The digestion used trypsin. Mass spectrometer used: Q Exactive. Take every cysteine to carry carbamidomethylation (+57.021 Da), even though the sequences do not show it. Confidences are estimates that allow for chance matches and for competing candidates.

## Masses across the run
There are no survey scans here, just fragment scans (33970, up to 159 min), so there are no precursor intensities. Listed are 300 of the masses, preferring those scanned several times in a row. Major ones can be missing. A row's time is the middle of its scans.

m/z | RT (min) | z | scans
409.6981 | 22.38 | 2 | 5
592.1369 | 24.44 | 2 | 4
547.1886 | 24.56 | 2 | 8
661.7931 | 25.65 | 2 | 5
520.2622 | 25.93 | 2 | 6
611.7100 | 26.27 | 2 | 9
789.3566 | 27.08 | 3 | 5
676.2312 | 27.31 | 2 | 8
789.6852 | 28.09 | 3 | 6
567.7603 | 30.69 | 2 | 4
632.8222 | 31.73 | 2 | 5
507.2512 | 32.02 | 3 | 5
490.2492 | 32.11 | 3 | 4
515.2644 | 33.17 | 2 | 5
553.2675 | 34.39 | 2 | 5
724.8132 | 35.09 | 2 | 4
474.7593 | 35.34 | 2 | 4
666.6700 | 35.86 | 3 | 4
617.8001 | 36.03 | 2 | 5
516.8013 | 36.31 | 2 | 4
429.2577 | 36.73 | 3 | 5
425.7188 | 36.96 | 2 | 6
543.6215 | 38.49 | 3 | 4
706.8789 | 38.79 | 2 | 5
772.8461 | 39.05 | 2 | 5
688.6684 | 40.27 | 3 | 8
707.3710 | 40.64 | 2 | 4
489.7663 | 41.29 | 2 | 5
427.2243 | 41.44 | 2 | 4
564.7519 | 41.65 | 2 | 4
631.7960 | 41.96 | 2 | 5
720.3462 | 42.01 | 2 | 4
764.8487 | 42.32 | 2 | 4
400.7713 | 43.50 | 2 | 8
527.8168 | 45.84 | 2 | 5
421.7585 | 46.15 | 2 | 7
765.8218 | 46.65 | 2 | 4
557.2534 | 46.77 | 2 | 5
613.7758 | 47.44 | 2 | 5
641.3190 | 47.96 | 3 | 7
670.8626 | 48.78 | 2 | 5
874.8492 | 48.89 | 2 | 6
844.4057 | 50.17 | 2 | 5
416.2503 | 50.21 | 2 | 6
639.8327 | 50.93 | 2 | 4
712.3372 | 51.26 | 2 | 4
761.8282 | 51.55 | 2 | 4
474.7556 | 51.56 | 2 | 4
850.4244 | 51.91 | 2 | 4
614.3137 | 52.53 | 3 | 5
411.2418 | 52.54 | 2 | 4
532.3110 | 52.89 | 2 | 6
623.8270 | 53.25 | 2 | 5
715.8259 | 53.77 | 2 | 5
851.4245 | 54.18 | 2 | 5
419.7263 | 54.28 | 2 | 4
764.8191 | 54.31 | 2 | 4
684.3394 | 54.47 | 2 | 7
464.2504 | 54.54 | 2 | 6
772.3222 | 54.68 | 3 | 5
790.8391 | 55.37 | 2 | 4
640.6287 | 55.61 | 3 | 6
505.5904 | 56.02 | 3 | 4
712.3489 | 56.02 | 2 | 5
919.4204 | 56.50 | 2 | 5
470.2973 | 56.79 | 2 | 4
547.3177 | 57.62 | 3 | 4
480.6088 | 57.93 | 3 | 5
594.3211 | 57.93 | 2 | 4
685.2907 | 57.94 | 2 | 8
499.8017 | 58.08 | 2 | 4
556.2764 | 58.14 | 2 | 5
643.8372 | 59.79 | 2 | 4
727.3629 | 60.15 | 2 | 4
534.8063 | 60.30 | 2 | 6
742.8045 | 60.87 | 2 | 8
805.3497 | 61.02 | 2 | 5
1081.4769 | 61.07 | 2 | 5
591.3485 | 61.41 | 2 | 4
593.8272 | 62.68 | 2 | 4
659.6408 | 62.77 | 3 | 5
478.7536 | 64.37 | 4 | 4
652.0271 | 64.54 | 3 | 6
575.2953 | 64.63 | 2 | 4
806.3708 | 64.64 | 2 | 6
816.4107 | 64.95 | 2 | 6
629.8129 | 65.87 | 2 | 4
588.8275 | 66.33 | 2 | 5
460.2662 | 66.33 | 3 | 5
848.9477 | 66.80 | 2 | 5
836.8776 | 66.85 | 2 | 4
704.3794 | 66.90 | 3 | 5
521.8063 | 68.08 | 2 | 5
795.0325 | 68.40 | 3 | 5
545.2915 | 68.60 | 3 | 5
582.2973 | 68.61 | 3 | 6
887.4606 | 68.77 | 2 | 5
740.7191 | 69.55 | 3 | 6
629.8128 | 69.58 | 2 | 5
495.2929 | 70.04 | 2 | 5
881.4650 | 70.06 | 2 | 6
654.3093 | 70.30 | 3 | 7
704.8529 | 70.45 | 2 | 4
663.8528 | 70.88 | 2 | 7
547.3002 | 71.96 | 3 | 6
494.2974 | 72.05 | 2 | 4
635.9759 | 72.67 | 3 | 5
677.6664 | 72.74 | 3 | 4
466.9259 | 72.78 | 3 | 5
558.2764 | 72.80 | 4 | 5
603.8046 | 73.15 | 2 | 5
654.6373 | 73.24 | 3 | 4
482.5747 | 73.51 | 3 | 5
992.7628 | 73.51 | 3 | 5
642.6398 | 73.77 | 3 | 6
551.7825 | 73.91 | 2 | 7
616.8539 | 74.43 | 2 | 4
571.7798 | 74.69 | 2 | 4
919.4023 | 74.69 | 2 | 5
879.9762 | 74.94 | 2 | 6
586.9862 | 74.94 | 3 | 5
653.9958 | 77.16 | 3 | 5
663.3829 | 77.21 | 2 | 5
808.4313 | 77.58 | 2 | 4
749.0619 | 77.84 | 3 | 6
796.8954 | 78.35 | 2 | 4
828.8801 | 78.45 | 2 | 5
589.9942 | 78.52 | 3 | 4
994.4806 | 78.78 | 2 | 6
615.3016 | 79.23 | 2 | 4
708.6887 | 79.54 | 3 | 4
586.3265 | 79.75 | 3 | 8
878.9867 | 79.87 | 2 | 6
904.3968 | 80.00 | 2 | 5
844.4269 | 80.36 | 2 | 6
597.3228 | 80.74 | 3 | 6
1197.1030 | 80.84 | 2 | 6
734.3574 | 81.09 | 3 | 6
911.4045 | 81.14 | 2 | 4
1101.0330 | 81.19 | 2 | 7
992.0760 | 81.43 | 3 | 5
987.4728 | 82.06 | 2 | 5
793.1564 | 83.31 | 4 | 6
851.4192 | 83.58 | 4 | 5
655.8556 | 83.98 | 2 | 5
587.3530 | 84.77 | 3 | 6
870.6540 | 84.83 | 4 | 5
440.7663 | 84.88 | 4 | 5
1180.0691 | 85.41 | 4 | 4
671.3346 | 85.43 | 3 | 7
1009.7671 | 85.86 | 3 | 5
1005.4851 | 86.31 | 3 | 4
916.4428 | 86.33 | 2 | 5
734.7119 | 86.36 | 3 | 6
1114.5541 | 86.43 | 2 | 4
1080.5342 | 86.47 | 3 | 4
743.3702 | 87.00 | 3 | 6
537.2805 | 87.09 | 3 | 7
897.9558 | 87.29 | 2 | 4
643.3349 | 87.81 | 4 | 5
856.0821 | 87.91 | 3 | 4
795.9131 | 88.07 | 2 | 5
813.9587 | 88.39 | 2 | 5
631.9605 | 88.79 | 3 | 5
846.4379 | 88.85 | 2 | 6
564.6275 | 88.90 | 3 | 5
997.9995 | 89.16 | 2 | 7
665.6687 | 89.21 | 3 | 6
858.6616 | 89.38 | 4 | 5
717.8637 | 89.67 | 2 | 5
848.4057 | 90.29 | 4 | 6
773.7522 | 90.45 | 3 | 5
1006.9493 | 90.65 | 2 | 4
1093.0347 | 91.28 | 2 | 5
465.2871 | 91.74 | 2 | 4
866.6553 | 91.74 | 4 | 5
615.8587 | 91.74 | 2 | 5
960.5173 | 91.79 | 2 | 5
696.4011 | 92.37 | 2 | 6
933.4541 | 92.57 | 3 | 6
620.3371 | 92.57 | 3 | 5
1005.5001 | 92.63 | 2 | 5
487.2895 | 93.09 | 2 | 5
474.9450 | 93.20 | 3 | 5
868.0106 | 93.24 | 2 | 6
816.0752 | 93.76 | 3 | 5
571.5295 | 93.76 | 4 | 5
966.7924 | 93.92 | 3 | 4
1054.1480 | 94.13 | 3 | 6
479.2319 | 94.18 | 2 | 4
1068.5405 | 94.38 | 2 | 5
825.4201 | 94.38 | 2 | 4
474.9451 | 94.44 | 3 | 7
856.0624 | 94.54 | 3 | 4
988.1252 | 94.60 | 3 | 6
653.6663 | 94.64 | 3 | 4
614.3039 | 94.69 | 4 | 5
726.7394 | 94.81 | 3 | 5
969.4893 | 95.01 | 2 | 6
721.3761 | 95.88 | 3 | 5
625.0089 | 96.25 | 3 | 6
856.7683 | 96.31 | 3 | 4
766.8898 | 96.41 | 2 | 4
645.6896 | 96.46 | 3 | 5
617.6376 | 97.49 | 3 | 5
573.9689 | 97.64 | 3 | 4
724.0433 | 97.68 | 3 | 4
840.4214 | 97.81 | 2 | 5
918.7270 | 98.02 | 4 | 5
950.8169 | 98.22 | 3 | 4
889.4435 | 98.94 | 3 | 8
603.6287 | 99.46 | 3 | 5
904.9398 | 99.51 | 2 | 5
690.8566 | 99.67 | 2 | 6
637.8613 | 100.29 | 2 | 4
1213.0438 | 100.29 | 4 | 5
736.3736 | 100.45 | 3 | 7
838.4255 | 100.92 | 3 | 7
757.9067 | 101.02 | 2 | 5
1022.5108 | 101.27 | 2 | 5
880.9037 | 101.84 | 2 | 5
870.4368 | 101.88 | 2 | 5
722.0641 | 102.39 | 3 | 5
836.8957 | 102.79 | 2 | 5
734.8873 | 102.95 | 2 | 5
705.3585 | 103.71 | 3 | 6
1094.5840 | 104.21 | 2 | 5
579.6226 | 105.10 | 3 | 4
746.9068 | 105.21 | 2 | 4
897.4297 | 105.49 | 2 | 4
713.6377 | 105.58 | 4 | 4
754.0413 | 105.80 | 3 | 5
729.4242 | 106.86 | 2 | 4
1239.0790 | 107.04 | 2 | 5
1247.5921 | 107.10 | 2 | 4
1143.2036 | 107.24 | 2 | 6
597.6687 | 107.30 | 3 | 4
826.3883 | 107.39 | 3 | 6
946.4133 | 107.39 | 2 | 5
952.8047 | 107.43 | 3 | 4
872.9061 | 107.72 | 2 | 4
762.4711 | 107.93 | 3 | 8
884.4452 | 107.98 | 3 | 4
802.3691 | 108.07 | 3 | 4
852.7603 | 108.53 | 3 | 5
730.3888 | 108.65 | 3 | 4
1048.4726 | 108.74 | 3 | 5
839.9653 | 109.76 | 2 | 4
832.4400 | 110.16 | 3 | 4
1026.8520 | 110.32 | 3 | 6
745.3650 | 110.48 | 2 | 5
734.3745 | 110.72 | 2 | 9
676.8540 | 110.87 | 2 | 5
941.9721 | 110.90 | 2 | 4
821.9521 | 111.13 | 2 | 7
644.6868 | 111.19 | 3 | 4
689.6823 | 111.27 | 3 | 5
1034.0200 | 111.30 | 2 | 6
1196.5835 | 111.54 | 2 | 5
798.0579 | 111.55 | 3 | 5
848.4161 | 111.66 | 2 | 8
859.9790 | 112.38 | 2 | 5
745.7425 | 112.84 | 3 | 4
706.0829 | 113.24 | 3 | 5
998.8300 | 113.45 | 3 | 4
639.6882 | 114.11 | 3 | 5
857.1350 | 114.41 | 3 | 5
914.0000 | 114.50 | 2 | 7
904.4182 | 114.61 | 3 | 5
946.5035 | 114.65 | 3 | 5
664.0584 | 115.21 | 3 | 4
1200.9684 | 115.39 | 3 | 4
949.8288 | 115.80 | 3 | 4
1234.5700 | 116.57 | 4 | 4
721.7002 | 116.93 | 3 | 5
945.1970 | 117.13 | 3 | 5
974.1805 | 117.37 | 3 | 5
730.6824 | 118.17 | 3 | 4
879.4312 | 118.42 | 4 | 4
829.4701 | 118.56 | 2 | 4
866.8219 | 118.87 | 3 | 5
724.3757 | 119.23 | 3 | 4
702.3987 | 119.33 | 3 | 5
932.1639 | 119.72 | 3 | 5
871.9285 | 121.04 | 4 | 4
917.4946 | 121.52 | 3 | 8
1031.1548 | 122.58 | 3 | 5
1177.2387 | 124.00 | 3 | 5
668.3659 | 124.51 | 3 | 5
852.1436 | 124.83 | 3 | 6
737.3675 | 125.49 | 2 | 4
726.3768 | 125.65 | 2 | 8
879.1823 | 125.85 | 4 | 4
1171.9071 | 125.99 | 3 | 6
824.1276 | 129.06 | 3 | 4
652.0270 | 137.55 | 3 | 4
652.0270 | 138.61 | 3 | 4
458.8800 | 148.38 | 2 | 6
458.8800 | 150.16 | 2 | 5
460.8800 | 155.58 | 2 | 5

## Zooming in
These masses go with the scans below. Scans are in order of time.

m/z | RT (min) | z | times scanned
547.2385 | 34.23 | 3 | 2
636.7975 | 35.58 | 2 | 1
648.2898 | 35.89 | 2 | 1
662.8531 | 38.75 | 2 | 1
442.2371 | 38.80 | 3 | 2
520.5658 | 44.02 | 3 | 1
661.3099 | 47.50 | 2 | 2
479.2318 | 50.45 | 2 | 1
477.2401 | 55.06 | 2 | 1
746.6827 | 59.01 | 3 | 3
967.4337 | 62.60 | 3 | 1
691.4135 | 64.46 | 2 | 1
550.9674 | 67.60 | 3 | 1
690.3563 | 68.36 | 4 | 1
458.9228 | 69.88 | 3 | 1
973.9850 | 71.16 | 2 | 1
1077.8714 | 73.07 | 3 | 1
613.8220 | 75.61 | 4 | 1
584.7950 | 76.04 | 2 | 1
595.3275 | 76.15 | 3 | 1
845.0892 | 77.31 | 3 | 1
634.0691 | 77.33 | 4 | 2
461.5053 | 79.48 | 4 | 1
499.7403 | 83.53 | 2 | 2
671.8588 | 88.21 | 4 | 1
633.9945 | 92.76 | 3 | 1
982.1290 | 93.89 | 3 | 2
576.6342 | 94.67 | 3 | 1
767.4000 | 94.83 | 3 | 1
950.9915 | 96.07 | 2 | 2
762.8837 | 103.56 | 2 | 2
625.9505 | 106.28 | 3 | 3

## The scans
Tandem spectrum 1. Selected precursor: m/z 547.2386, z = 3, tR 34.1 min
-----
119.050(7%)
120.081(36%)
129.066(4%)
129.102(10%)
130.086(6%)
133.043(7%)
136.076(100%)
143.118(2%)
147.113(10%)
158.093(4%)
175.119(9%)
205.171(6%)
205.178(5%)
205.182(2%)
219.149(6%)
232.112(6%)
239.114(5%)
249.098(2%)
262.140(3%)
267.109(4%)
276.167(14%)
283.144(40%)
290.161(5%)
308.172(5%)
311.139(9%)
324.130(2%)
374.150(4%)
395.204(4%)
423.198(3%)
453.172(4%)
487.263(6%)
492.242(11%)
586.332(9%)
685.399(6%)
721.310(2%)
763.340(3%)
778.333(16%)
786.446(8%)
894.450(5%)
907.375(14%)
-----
Assigned peaks: 120.08 -> imm. F, 136.08 -> imm. Y, 158.09 -> y1-NH3, 175.12 -> y1, 239.11 -> internal EH-CO, 249.10 -> internal EH-H2O, 267.11 -> internal EH, 276.17 -> y2, 283.14 -> a2, 311.14 -> b2, 324.13 -> internal GEH, 423.20 -> internal VGEH, 453.17 -> internal GEHE, 492.24 -> y4, 721.31 -> y6, 778.33 -> y7, 907.38 -> y8
Plausible peptides: {"YFVGEHEGNDSETR": "confident"}

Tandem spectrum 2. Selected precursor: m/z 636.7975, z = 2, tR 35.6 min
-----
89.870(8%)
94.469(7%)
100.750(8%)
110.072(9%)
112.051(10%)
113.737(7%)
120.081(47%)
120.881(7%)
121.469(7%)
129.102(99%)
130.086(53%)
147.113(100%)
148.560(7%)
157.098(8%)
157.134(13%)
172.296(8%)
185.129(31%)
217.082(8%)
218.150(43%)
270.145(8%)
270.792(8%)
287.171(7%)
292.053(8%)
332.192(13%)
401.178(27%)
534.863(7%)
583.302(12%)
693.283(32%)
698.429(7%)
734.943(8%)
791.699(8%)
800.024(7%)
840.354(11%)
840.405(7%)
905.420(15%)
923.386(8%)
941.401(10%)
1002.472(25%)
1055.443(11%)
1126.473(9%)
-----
Assigned peaks: 120.08 -> imm. F, 129.10 -> y1-H2O, 130.09 -> y1-NH3, 147.11 -> y1, 218.15 -> y2, 332.19 -> y3, 401.18 -> b3, 693.28 -> b5, 840.35 -> b6, 923.39 -> b7-H2O, 941.40 -> b7, 1055.44 -> b8, 1126.47 -> b9
Plausible peptides: {"REDYEFTNAK": "fairly confident"}

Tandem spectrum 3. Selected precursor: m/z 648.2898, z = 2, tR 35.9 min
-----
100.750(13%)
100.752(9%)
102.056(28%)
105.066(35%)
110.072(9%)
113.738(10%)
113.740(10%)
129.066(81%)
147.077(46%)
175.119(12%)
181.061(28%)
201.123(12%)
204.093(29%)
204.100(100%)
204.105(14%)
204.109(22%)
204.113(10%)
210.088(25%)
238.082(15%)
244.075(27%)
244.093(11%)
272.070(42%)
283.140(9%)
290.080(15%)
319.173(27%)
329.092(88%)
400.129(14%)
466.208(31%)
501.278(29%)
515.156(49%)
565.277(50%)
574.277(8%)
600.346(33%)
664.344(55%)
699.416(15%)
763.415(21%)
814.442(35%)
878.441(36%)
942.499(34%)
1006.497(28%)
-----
Assigned peaks: 102.06 -> a1, 129.07 -> internal GA, 175.12 -> y1, 244.09 -> internal GAD, 272.07 -> b2-H2O, 290.08 -> b2, 319.17 -> y3, 329.09 -> b3-H2O, 400.13 -> b4-H2O, 466.21 -> y4, 501.28 -> y5-CH4SO, 515.16 -> b5-H2O, 565.28 -> y5, 600.35 -> y6-CH4SO, 664.34 -> y6, 699.42 -> y7-CH4SO, 763.42 -> y7, 814.44 -> y8-CH4SO, 878.44 -> y8, 942.50 -> y10-CH4SO, 1006.50 -> y10
Plausible peptides: {"ECGADVVVM(+15.99)GSR": "confident"}

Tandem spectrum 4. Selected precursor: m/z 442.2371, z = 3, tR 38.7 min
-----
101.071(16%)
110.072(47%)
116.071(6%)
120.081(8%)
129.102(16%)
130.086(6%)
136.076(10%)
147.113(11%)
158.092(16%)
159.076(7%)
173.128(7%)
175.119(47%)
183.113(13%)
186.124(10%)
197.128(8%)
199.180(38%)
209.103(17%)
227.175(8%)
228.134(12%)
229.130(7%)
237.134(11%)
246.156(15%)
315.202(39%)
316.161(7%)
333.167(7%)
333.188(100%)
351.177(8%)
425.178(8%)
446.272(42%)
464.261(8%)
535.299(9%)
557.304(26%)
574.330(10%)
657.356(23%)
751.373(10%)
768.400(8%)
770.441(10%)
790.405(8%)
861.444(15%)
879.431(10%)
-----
Assigned peaks: 101.07 -> imm. Q, 110.07 -> imm. H, 158.09 -> y1-NH3, 159.08 -> internal SA, 175.12 -> y1, 209.10 -> internal HA, 228.13 -> b2, 229.13 -> y2-NH3, 237.13 -> internal VH, 246.16 -> y2, 316.16 -> y3-NH3, 333.19 -> y3, 351.18 -> internal NVH, 425.18 -> internal HATD, 446.27 -> y4, 464.26 -> b4, 535.30 -> b5, 557.30 -> y5-NH3, 574.33 -> y5, 751.37 -> b7, 790.41 -> y7, 861.44 -> y8, 879.43 -> b8
Plausible peptides: {"LNVHATDQISAR": "confident"}

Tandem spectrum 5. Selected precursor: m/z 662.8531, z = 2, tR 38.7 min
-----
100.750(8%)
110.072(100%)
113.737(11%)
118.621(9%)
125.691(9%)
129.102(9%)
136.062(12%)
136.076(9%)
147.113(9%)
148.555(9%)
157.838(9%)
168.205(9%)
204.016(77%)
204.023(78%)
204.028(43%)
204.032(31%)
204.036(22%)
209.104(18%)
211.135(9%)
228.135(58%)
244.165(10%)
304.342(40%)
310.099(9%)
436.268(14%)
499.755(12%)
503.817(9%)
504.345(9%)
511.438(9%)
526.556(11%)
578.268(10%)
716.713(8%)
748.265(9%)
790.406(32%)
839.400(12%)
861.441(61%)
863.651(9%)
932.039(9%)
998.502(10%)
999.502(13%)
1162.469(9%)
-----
The same neutral mass as scan 4, in a different charge state and at about the same time. The peaks in common include scan 4's b2, y7 and y8.
Assigned peaks: 110.07 -> imm. H, 228.14 -> b2, 499.76 -> y9 2+, 790.41 -> y7, 861.44 -> y8, 998.50 -> y9
Plausible peptides: {"LNVHATDQISAR": "fairly confident"}

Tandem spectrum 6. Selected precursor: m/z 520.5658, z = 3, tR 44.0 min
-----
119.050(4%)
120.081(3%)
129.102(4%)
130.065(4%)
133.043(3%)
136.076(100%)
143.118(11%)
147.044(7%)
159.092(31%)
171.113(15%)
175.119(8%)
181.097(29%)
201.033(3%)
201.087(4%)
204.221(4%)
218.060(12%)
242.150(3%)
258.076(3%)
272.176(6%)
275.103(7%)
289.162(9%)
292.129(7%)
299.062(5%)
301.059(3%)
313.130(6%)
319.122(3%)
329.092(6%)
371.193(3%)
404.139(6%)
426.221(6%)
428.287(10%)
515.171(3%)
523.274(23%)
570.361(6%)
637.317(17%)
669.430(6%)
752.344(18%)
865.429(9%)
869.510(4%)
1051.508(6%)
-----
Assigned peaks: 133.04 -> imm. C(cam), 136.08 -> imm. Y, 159.09 -> imm. W, 175.12 -> y1, 218.06 -> internal GC, 275.10 -> b2-NH3, 289.16 -> y2, 292.13 -> b2, 404.14 -> internal GCW, 426.22 -> y3, 523.27 -> y4, 637.32 -> y5, 752.34 -> y6, 865.43 -> y7, 1051.51 -> y8
Plausible peptides: {"YQGCWIDNPHNR": "confident"}
Further peaks fit a co-eluting peptide: VAAEVAAPLAK [z=2] - 171.11 -> b2, 242.15 -> b3, 371.19 -> b4, 428.29 -> y4, 570.36 -> y6, 669.43 -> y7, 869.51 -> y9

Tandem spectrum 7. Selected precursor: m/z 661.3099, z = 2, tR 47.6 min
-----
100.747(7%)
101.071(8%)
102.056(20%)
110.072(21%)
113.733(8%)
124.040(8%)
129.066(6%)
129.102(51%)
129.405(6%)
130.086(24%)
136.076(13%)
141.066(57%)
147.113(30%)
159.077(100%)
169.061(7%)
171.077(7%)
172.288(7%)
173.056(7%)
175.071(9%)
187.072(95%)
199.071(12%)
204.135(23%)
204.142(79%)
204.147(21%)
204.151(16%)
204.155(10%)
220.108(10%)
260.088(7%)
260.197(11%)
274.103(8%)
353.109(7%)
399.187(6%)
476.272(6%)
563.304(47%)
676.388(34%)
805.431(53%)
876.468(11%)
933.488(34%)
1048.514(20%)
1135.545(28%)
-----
Assigned peaks: 101.07 -> internal GA-CO, 102.06 -> imm. E, 129.07 -> internal GA, 129.10 -> y1-H2O, 130.09 -> y1-NH3, 147.11 -> y1, 159.08 -> a2, 169.06 -> b2-H2O, 173.06 -> internal DG, 175.07 -> internal SS, 187.07 -> b2, 260.09 -> internal SDG, 260.20 -> y2, 274.10 -> b3, 476.27 -> y4, 563.30 -> y5, 676.39 -> y6, 805.43 -> y7, 876.47 -> y8, 933.49 -> y9, 1048.51 -> y10, 1135.55 -> y11
Plausible peptides: {"GESDGAELSSELK": "confident"}

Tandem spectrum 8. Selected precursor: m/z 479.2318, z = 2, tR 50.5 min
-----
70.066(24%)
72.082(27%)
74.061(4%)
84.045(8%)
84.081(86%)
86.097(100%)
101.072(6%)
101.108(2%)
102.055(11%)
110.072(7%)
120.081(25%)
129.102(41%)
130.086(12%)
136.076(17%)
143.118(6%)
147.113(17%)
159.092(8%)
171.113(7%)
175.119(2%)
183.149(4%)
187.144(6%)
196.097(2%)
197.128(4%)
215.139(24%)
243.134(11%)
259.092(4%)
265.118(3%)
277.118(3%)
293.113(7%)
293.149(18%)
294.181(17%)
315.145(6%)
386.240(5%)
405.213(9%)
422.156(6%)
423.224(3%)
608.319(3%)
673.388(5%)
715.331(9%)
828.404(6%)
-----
Assigned peaks: 84.05 -> imm. E-H2O, 84.08 -> imm. K-NH3, 86.10 -> imm. L/I, 101.11 -> imm. K, 102.06 -> imm. E, 120.08 -> imm. F, 129.10 -> y1-H2O, 130.09 -> y1-NH3, 136.08 -> imm. Y, 147.11 -> y1, 215.14 -> a2, 243.13 -> b2, 259.09 -> internal EE, 265.12 -> internal EY-CO, 277.12 -> internal EF, 293.11 -> internal EY, 294.18 -> y2, 405.21 -> y3-H2O, 422.16 -> internal EYE, 423.22 -> y3, 715.33 -> y5
Plausible peptides: {"LEYEEFK": "leaning"}

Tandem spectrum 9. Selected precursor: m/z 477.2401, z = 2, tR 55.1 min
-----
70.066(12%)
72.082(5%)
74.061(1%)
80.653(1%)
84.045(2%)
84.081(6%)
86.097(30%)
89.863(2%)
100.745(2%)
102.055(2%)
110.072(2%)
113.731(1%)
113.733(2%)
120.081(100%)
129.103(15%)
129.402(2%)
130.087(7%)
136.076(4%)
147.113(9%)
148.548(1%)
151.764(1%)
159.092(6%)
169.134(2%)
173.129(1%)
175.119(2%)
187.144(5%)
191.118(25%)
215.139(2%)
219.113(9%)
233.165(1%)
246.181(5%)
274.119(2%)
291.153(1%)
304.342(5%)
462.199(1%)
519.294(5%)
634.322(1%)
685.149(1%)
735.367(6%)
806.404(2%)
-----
Assigned peaks: 72.08 -> imm. V, 74.06 -> imm. T, 84.08 -> imm. K-NH3, 120.08 -> imm. F, 129.10 -> y1-H2O, 130.09 -> y1-NH3, 147.11 -> y1, 159.09 -> imm. W, 191.12 -> a2, 219.11 -> b2, 246.18 -> y2, 274.12 -> internal SW, 519.29 -> y4, 634.32 -> y5, 735.37 -> y6, 806.40 -> y7
Plausible peptides: {"FATDSWVK": "confident"}

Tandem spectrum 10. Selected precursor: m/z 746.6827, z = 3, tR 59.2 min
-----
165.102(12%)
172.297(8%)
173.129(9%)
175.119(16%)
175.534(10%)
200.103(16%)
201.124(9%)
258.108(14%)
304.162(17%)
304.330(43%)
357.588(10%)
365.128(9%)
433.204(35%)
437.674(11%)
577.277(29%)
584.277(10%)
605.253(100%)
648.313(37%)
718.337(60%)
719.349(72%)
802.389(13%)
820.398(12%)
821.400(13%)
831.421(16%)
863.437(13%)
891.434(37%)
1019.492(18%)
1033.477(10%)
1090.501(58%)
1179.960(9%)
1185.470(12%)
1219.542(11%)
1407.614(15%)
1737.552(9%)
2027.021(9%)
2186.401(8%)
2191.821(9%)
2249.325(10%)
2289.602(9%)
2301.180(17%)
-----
Assigned peaks: 175.12 -> y1, 200.10 -> internal AQ, 258.11 -> internal QE, 304.16 -> y2, 433.20 -> y3, 577.28 -> b5, 605.25 -> y5, 648.31 -> b6, 718.34 -> y6, 719.35 -> b7, 802.39 -> b8-H2O, 820.40 -> b8, 831.42 -> y7, 863.44 -> a9, 891.43 -> b9, 1019.49 -> b10, 1033.48 -> y9, 1090.50 -> y10, 1219.54 -> y11, 1407.61 -> b14
Plausible peptides: {"RTSTMAATAQEGSDLLGDEER": "confident"}

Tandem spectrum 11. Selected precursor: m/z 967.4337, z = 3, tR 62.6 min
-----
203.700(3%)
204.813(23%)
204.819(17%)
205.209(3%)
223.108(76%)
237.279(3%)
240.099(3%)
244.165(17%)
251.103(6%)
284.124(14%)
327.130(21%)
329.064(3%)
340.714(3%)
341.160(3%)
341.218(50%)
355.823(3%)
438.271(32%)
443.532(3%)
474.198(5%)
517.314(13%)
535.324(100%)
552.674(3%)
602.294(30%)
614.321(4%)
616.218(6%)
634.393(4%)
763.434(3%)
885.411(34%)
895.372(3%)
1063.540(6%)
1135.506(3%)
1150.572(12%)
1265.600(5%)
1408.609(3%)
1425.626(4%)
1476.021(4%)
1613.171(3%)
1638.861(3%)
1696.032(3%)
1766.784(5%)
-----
Assigned peaks: 223.11 -> a2, 244.17 -> y2, 251.10 -> b2, 284.12 -> internal PAD, 327.13 -> internal PGGD, 341.16 -> internal PGW, 341.22 -> y3, 438.27 -> y4, 474.20 -> internal PGGDF, 535.32 -> y5, 602.29 -> internal PGGDFK, 616.22 -> internal PGWCD, 634.39 -> y6, 763.43 -> y7, 1063.54 -> y10, 1135.51 -> b11, 1150.57 -> y11, 1265.60 -> y12, 1408.61 -> y13-NH3, 1425.63 -> y13
Plausible peptides: {"SYPGGDFKPADPGWCDSNGEEVPPPPK": "fairly confident"}

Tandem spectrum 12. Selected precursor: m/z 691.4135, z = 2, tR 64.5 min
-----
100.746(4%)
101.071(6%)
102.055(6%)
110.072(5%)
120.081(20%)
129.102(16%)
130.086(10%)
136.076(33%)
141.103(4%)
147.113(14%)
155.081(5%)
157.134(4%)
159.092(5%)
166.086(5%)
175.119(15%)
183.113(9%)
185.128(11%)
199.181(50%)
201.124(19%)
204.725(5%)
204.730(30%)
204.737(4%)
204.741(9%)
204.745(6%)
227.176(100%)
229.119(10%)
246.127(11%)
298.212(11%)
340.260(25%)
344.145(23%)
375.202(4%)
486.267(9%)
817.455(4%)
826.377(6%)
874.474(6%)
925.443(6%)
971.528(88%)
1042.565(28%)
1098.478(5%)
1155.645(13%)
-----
Assigned peaks: 155.08 -> internal PG, 157.13 -> internal IA-CO, 175.12 -> y1, 183.11 -> internal TV-H2O, 185.13 -> internal IA, 199.18 -> a2, 201.12 -> internal TV, 227.18 -> b2, 298.21 -> internal LIA, 340.26 -> b3, 486.27 -> y10 2+, 817.46 -> y8, 874.47 -> y9, 971.53 -> y10, 1042.57 -> y11, 1155.65 -> y12
Plausible peptides: {"ILIAPGNAGTVSIR": "fairly confident"}

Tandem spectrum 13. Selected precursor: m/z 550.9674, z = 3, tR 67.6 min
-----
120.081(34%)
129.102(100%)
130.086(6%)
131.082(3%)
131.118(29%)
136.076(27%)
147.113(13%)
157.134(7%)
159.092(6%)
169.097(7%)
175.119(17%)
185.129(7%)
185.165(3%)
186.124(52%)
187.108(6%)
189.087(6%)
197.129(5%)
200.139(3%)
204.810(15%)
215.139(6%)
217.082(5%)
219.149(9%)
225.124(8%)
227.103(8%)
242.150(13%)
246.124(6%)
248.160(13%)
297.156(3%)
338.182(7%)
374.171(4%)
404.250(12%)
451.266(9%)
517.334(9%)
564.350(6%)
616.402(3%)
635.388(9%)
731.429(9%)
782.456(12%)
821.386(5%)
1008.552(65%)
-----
Assigned peaks: 120.08 -> imm. F, 136.08 -> imm. Y, 175.12 -> y1, 225.12 -> b2-NH3, 242.15 -> b2, 338.18 -> y2, 374.17 -> internal PEF, 451.27 -> y3, 564.35 -> y4, 635.39 -> y5, 782.46 -> y6, 1008.55 -> y8
Plausible peptides: {"IQSEGKPEFALLYR": "confident"}

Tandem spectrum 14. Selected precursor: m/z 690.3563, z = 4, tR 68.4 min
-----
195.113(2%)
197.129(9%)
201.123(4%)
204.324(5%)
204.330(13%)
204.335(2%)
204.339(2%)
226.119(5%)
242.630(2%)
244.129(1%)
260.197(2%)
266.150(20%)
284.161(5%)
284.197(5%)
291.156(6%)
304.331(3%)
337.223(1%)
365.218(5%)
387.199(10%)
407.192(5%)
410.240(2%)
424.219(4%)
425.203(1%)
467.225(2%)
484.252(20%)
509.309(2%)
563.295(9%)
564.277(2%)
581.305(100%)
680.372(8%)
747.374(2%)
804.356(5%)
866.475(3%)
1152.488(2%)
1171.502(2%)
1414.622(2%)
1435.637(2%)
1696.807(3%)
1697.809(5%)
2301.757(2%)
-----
Assigned peaks: 195.11 -> internal PP, 197.13 -> internal VP, 226.12 -> internal VGS-H2O, 242.63 -> y4 2+, 244.13 -> internal VGS, 266.15 -> internal SVP-H2O, 284.16 -> internal SVP, 284.20 -> b3, 291.16 -> y5 2+, 387.20 -> y3, 407.19 -> internal PPPD, 410.24 -> b5-H2O, 467.23 -> y4-NH3, 484.25 -> y4, 509.31 -> b6-H2O, 563.30 -> y5-H2O, 564.28 -> y5-NH3, 581.31 -> y5, 680.37 -> y6, 866.48 -> y8, 1696.81 -> b16, 1697.81 -> b16 iso1
Plausible peptides: {"ALVGSVSDYCLHHASVPVSVVPPPDR": "fairly confident"}

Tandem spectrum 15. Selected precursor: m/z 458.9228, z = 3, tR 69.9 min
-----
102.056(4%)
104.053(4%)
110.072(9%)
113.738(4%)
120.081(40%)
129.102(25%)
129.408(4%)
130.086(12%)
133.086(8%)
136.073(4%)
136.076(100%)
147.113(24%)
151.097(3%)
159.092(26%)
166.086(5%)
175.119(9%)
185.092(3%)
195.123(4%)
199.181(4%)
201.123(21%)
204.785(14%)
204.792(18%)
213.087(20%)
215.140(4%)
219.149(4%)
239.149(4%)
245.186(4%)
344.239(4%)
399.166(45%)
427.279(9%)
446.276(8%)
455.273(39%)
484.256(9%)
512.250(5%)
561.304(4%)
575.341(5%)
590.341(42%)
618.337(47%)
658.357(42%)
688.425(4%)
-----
Assigned peaks: 129.10 -> y1-H2O, 130.09 -> y1-NH3, 136.08 -> imm. Y, 147.11 -> y1, 159.09 -> imm. W, 185.09 -> internal PD-CO, 213.09 -> internal PD, 399.17 -> internal PDW, 427.28 -> a4, 446.28 -> y3, 455.27 -> b4, 512.25 -> internal PDWI, 561.30 -> y4, 590.34 -> a5, 618.34 -> b5, 658.36 -> y5
Plausible peptides: {"RIGQYVPDWIK": "confident"}

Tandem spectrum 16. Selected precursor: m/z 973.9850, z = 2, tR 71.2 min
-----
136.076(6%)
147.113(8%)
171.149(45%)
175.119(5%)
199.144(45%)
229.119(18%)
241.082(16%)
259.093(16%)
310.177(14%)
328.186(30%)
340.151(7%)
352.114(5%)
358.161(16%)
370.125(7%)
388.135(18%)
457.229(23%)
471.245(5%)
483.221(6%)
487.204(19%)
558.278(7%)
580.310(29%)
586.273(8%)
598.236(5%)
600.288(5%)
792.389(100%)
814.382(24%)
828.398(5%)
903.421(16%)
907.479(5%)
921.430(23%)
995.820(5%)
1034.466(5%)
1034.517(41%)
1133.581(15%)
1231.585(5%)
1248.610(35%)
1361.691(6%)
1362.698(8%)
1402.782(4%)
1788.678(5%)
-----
Assigned peaks: 136.08 -> imm. Y, 147.11 -> y1, 171.15 -> a2, 199.14 -> b2, 229.12 -> internal VE, 241.08 -> internal EE-H2O, 259.09 -> internal EE, 310.18 -> y2, 328.19 -> b3, 340.15 -> internal VEE-H2O, 358.16 -> internal VEE, 370.13 -> internal EEE-H2O, 388.14 -> internal EEE, 457.23 -> b4, 483.22 -> internal PDGNV, 487.20 -> internal VEEE, 558.28 -> a5, 580.31 -> y5, 586.27 -> b5, 792.39 -> y7, 814.38 -> b7, 903.42 -> y8-H2O, 921.43 -> y8, 1034.52 -> y9, 1133.58 -> y10, 1231.59 -> y11-NH3, 1248.61 -> y11, 1361.69 -> y12, 1362.70 -> y12 iso1
Plausible peptides: {"VVEEELDVIEPDGNVYK": "confident"}

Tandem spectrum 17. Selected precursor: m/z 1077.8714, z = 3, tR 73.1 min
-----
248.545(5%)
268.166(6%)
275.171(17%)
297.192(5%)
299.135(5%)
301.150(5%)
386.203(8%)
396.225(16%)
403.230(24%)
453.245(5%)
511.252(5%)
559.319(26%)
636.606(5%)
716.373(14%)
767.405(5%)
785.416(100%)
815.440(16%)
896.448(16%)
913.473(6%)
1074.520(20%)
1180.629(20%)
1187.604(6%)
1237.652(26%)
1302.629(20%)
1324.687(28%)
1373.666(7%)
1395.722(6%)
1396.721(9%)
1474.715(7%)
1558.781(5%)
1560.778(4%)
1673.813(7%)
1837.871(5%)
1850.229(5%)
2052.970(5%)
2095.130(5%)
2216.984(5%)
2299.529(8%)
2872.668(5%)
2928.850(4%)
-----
Assigned peaks: 268.17 -> internal PGL, 275.17 -> y3, 299.14 -> internal SGPG, 301.15 -> internal ATQ, 386.20 -> y4-NH3, 396.23 -> internal PGLQ, 403.23 -> y4, 511.25 -> internal PEGVQ, 559.32 -> y6, 716.37 -> b6, 767.41 -> y8-H2O, 785.42 -> y8, 815.44 -> b7, 896.45 -> y9-NH3, 913.47 -> y9, 1074.52 -> b10, 1180.63 -> y12, 1187.60 -> b11, 1237.65 -> y13, 1302.63 -> b12, 1324.69 -> y14, 1373.67 -> b13, 1395.72 -> y15, 1396.72 -> y15 iso1, 1474.72 -> b14, 1558.78 -> y16, 1673.81 -> b16
Plausible peptides: {"SPFRVEVGSDLDATQAYASGPGLQPEGVQAGK": "confident"}

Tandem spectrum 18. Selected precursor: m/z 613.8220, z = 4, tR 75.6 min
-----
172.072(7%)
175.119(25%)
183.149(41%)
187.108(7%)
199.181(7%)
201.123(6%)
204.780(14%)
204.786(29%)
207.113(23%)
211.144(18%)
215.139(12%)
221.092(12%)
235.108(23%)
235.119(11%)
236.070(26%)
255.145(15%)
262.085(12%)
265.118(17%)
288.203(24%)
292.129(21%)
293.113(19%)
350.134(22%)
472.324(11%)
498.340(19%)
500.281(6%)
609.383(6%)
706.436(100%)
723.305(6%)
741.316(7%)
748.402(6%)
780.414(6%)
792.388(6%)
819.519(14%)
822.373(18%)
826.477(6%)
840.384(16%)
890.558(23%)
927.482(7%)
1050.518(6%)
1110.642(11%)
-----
Assigned peaks: 175.12 -> y1, 183.15 -> internal PI-CO, 187.11 -> internal VS, 201.12 -> internal TV, 207.11 -> internal YA-CO, 211.14 -> internal PI, 221.09 -> internal GY, 235.11 -> internal YA, 235.12 -> internal PH, 265.12 -> internal YE-CO, 288.20 -> y2, 292.13 -> internal GYA, 293.11 -> internal YE, 350.13 -> internal YEG, 472.32 -> y4, 609.38 -> y5, 706.44 -> y6, 723.31 -> b8-H2O, 741.32 -> b8, 819.52 -> y7, 822.37 -> b9-H2O, 840.38 -> b9, 890.56 -> y8, 1050.52 -> b11, 1110.64 -> y10
Plausible peptides: {"SGDGVSHTVPIYEGYALPHAILR": "tentative", "SGDGVSHTVPIYEGYALPHAIIR": "tentative"}

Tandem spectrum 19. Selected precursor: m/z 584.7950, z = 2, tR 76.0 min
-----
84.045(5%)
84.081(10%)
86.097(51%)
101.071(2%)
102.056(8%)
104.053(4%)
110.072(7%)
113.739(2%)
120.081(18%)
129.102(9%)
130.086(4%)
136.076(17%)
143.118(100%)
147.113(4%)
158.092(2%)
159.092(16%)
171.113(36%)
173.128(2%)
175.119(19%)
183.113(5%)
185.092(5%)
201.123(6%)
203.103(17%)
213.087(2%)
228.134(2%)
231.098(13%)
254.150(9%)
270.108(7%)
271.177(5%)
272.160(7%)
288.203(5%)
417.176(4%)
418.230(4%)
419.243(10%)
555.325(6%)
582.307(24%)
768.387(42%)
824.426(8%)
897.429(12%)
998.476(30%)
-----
Assigned peaks: 84.05 -> imm. E-H2O, 86.10 -> imm. L/I, 102.06 -> imm. E, 104.05 -> imm. M, 136.08 -> imm. Y, 143.12 -> a2, 158.09 -> y1-NH3, 159.09 -> imm. W, 171.11 -> b2, 173.13 -> internal VT-CO, 175.12 -> y1, 183.11 -> internal VT-H2O, 201.12 -> internal VT, 203.10 -> internal TE-CO, 213.09 -> internal TE-H2O, 231.10 -> internal TE, 254.15 -> b3-H2O, 271.18 -> y2-NH3, 272.16 -> b3, 288.20 -> y2, 417.18 -> internal TEW, 419.24 -> y3, 582.31 -> y4, 768.39 -> y5, 897.43 -> y6, 998.48 -> y7
Plausible peptides: {"AVTEWYMLR": "confident"}

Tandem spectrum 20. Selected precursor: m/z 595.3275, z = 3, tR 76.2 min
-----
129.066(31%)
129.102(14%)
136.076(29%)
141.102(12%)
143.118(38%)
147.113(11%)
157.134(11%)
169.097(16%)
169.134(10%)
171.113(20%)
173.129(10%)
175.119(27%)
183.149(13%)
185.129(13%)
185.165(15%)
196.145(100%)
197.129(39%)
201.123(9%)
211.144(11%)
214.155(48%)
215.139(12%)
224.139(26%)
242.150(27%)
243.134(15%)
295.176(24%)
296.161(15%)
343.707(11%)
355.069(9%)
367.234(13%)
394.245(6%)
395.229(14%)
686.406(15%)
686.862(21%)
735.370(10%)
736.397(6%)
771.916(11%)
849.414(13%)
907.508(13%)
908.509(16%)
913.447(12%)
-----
Assigned peaks: 175.12 -> y1, 214.16 -> a2, 224.14 -> b2-H2O, 242.15 -> b2, 295.18 -> b3-H2O, 296.16 -> b3-NH3, 343.71 -> y5 2+, 394.25 -> b4-H2O, 395.23 -> b4-NH3, 686.41 -> y5, 686.86 -> y11 2+, 736.40 -> y12 2+, 771.92 -> y13 2+, 913.45 -> y7-NH3
Plausible peptides: {"QIAVLETVEDIQNRR": "fairly confident"}

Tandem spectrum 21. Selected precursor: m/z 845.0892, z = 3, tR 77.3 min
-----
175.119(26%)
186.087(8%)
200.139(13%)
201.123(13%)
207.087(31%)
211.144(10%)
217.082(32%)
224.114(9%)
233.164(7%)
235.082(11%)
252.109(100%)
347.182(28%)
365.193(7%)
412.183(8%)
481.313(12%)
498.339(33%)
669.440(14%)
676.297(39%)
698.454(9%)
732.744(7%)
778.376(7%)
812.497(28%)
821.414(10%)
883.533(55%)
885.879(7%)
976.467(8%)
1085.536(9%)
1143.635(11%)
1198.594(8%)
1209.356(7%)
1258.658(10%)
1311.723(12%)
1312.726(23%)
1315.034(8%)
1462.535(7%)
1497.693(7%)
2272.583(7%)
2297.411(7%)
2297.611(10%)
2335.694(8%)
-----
Assigned peaks: 175.12 -> y1, 186.09 -> internal AN, 201.12 -> internal TV, 211.14 -> internal PL, 224.11 -> a2, 235.08 -> b2-NH3, 252.11 -> b2, 347.18 -> b3-H2O, 365.19 -> b3, 481.31 -> y4-NH3, 498.34 -> y4, 698.45 -> y6, 812.50 -> y7, 821.41 -> b6, 883.53 -> y8, 1198.59 -> y20 2+
Plausible peptides: {"HNLWNRPGWDDCVANTVPLIR": "fairly confident"}

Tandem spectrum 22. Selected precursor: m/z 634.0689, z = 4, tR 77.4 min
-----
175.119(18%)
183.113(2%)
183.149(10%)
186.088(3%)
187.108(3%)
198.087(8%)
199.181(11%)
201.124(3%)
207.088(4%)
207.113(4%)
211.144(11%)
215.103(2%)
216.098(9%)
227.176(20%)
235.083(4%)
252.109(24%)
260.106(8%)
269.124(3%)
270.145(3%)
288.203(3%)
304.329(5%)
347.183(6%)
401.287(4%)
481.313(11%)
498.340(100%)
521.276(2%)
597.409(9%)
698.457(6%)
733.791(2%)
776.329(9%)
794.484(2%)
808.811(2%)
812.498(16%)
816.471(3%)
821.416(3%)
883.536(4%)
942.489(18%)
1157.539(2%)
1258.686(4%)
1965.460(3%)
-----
The same neutral mass as scan 21, in a different charge state and at about the same time. Recurring here: that scan's b2, b6, y1, y4, y6, y7 and y8.
Assigned peaks: 175.12 -> y1, 183.11 -> internal TV-H2O, 183.15 -> internal PL-CO, 186.09 -> internal AN, 198.09 -> internal NT-H2O, 199.18 -> internal LI-CO, 201.12 -> internal TV, 211.14 -> internal PL, 216.10 -> internal NT, 227.18 -> internal LI, 235.08 -> b2-NH3, 252.11 -> b2, 260.11 -> internal CV, 288.20 -> y2, 347.18 -> b3-H2O, 401.29 -> y3, 481.31 -> y4-NH3, 498.34 -> y4, 597.41 -> y5, 698.46 -> y6, 776.33 -> b12 2+, 794.48 -> y7-H2O, 812.50 -> y7, 821.42 -> b6, 883.54 -> y8
Plausible peptides: {"HNLWNRPGWDDCVANTVPLIR": "confident"}

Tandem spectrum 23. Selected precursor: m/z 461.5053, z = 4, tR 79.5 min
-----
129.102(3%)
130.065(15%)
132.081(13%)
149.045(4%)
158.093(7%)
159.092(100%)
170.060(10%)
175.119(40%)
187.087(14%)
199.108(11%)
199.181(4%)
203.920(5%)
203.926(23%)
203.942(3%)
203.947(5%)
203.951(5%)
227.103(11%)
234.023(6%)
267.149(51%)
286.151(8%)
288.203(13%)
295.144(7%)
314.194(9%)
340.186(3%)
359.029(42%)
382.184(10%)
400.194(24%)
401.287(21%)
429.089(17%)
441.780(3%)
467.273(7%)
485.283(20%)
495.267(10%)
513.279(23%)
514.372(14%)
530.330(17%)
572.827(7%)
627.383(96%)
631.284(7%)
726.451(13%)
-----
Assigned peaks: 158.09 -> y1-NH3, 159.09 -> imm. W, 175.12 -> y1, 286.15 -> b2, 288.20 -> y2, 382.18 -> b3-H2O, 400.19 -> b3, 401.29 -> y3, 441.78 -> y7 2+, 485.28 -> a4, 495.27 -> b4-H2O, 513.28 -> b4, 514.37 -> y4, 572.83 -> y9 2+, 726.45 -> y6
Plausible peptides: {"ERNLWFDRPDLLIR": "confident"}

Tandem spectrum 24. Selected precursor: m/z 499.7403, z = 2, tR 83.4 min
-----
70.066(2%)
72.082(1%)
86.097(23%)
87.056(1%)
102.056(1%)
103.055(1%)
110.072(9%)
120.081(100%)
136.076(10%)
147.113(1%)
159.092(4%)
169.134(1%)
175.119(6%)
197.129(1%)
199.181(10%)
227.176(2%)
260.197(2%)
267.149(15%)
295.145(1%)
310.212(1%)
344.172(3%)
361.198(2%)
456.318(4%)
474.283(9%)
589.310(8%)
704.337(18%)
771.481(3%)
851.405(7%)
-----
Assigned peaks: 86.10 -> imm. L/I, 120.08 -> imm. F, 159.09 -> imm. W, 175.12 -> y1, 267.15 -> a2, 295.15 -> b2, 344.17 -> y2-NH3, 361.20 -> y2, 474.28 -> y3, 589.31 -> y4, 704.34 -> y5, 851.41 -> y6
Plausible peptides: {"FFDDLWR": "fairly confident", "FFDDIWR": "doubtful"}

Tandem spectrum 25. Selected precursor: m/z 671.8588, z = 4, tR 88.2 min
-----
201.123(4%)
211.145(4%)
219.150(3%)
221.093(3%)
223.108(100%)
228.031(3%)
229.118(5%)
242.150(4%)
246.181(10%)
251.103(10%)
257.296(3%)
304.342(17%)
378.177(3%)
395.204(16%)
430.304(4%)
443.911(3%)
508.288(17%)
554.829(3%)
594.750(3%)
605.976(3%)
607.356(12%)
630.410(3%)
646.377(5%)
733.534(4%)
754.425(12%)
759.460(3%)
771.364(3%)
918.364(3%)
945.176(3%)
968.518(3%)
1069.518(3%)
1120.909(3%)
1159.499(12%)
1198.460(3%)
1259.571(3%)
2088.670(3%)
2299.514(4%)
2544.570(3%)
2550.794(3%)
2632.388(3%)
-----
Assigned peaks: 201.12 -> internal LS, 221.09 -> internal YG, 223.11 -> a2, 242.15 -> internal IQ, 246.18 -> y2, 251.10 -> b2, 430.30 -> y4, 646.38 -> y6, 759.46 -> y7
Plausible peptides: {"SYGGYSNIKLIQENTEKLSEALVK": "tentative"}

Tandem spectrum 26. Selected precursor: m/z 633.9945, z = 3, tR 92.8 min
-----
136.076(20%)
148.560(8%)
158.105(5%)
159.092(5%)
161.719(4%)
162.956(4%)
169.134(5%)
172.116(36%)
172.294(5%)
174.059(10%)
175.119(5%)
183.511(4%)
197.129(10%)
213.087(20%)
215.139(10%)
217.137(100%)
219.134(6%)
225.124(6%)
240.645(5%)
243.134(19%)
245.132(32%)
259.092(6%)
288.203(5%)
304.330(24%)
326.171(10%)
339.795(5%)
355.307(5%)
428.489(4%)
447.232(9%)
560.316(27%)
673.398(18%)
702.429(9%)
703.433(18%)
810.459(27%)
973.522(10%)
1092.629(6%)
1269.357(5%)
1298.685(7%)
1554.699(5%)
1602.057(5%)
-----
Assigned peaks: 136.08 -> imm. Y, 175.12 -> y1, 213.09 -> internal DP, 215.14 -> internal LE-CO, 217.14 -> a2, 225.12 -> internal LE-H2O, 243.13 -> internal LE, 245.13 -> b2, 326.17 -> internal LDP, 447.23 -> y4, 560.32 -> y5, 673.40 -> y6, 810.46 -> y7, 973.52 -> y8, 1298.69 -> y11
Plausible peptides: {"MLELDPDLYHILANSR": "confident"}

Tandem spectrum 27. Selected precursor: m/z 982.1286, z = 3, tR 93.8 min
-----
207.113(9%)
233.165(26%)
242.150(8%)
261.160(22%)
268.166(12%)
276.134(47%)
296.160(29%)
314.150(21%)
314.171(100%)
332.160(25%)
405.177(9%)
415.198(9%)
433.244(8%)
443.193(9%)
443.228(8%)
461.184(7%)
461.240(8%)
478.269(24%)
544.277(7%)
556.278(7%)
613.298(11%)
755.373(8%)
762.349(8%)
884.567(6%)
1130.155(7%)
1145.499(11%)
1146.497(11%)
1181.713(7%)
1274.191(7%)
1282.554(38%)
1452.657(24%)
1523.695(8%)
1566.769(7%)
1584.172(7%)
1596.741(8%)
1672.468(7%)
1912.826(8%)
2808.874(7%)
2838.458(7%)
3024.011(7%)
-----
Assigned peaks: 233.17 -> internal LF-CO, 242.15 -> internal AGI, 261.16 -> internal LF, 276.13 -> internal FQ, 296.16 -> b3-H2O, 314.15 -> internal PSF-H2O, 314.17 -> b3, 332.16 -> internal PSF, 433.24 -> a4, 443.23 -> b4-H2O, 461.24 -> b4, 478.27 -> y4, 755.37 -> y6, 762.35 -> y13 2+, 1145.50 -> y9, 1146.50 -> y9 iso1, 1282.55 -> y10, 1452.66 -> y12, 1523.70 -> y13
Plausible peptides: {"EALFQPSFLGMEAAGIHETCYNSIMK": "fairly confident"}

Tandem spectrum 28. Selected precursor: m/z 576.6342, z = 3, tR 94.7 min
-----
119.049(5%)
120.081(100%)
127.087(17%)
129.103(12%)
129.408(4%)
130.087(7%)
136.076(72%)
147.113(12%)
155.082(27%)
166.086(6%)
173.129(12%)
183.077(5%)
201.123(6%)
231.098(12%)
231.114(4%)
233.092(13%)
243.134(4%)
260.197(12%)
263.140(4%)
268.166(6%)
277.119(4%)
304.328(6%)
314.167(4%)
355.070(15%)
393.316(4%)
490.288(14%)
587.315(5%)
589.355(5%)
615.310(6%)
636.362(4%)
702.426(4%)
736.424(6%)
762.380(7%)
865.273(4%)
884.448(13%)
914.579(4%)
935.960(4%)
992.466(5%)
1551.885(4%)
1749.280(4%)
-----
Assigned peaks: 120.08 -> imm. F, 129.10 -> y1-H2O, 130.09 -> y1-NH3, 147.11 -> y1, 260.20 -> y2, 490.29 -> y4, 587.32 -> a5, 589.36 -> y5, 615.31 -> b5, 736.42 -> y6, 762.38 -> b6, 992.47 -> b8
Plausible peptides: {"ERESLFTEFVTELK": "confident"}

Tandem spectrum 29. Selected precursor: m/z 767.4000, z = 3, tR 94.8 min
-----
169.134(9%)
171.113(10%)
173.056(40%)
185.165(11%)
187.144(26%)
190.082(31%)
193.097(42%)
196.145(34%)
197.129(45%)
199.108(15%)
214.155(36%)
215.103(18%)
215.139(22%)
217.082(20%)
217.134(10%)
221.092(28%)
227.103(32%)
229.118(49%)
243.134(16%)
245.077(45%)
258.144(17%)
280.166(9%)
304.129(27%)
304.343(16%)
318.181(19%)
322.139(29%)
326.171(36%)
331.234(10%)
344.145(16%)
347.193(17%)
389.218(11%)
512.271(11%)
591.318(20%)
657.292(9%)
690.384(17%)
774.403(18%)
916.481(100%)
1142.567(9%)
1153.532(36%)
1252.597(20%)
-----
Assigned peaks: 214.16 -> a2, 326.17 -> internal PEV, 331.23 -> y3, 591.32 -> y5, 657.29 -> internal PEVMEA, 690.38 -> y6, 916.48 -> y8, 1153.53 -> b10-NH3, 1252.60 -> b11-NH3
Plausible peptides: {"QLDTCRPGIEVLPEVMEAIK picked at isotope +2": "tentative", "Q(+0.98)LDTCRPGIEVLPEVMEAIK picked at isotope +1": "doubtful"}

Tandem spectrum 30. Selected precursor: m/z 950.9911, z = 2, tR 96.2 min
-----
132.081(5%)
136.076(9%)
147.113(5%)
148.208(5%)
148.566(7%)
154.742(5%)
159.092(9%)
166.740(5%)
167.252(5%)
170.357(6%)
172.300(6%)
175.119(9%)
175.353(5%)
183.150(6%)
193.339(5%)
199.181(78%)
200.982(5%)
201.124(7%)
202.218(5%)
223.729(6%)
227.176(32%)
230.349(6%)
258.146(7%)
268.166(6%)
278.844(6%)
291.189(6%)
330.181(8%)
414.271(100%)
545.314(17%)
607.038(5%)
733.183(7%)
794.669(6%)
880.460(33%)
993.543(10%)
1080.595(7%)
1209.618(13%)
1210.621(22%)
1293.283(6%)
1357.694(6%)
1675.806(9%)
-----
Assigned peaks: 147.11 -> y1, 199.18 -> a2, 201.12 -> internal IS, 227.18 -> b2, 268.17 -> internal PGL, 414.27 -> y4, 545.31 -> y5, 880.46 -> y8, 993.54 -> y9
Plausible peptides: {"LISSGSFSEISTFMPGLK": "fairly confident"}

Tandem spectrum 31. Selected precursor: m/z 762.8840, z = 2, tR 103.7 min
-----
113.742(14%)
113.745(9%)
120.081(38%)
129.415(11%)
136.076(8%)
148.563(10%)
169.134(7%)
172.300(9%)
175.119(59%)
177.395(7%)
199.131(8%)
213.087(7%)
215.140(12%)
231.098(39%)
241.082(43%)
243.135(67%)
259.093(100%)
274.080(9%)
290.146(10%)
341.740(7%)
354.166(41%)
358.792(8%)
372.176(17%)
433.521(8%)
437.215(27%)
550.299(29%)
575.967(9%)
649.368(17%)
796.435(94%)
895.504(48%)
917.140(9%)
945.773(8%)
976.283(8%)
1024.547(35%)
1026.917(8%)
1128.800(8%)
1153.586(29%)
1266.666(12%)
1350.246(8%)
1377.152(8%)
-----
Assigned peaks: 120.08 -> imm. F, 175.12 -> y1, 215.14 -> internal EL-CO, 231.10 -> a2, 241.08 -> b2-H2O, 243.14 -> internal EL, 259.09 -> b2, 290.15 -> y2, 354.17 -> b3-H2O, 372.18 -> b3, 437.22 -> y3, 550.30 -> y4, 649.37 -> y5, 796.44 -> y6, 895.50 -> y7, 1024.55 -> y8, 1153.59 -> y9, 1266.67 -> y10
Plausible peptides: {"EELEEVFVLFDR": "confident"}

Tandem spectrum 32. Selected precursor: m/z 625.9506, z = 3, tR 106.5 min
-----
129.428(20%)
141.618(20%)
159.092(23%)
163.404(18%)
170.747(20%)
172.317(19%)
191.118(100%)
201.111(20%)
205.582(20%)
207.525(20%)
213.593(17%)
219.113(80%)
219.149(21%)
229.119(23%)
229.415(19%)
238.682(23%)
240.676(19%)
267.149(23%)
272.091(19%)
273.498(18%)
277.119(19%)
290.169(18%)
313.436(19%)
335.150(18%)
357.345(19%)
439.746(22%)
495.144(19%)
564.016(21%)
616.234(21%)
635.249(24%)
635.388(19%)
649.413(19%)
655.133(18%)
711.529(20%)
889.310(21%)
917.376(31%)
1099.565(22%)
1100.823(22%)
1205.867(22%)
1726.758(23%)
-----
Assigned peaks: none made
Plausible peptides: no confident match

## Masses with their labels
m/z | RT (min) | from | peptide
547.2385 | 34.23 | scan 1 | YFVGEHEGNDSETR
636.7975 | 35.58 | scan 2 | REDYEFTNAK
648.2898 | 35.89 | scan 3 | ECGADVVVM(+15.99)GSR
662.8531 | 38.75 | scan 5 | LNVHATDQISAR
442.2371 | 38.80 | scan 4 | LNVHATDQISAR
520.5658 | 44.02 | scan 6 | YQGCWIDNPHNR
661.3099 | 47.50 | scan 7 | GESDGAELSSELK
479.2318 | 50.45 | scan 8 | LEYEEFK (uncertain)
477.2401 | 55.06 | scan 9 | FATDSWVK
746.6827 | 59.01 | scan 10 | RTSTMAATAQEGSDLLGDEER
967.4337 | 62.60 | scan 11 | SYPGGDFKPADPGWCDSNGEEVPPPPK
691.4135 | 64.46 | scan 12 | ILIAPGNAGTVSIR
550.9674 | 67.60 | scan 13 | IQSEGKPEFALLYR
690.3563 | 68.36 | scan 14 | ALVGSVSDYCLHHASVPVSVVPPPDR
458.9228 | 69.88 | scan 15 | RIGQYVPDWIK
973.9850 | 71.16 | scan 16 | VVEEELDVIEPDGNVYK
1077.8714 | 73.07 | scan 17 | SPFRVEVGSDLDATQAYASGPGLQPEGVQAGK
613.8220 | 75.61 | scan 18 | SGDGVSHTVPIYEGYALPHAILR (I or L uncertain)
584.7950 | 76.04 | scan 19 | AVTEWYMLR
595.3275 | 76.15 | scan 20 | QIAVLETVEDIQNRR
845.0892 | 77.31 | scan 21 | HNLWNRPGWDDCVANTVPLIR
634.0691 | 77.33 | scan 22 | HNLWNRPGWDDCVANTVPLIR
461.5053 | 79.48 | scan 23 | ERNLWFDRPDLLIR
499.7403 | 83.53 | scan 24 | FFDDLWR
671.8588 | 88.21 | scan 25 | SYGGYSNIKLIQENTEKLSEALVK (uncertain)
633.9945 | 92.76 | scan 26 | MLELDPDLYHILANSR
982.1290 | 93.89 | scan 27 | EALFQPSFLGMEAAGIHETCYNSIMK
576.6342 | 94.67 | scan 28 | ERESLFTEFVTELK
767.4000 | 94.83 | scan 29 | QLDTCRPGIEVLPEVMEAIK picked at isotope +2 (only a guess)
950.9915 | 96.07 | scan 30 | LISSGSFSEISTFMPGLK
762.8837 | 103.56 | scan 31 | EELEEVFVLFDR
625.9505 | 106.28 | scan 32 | unlabelled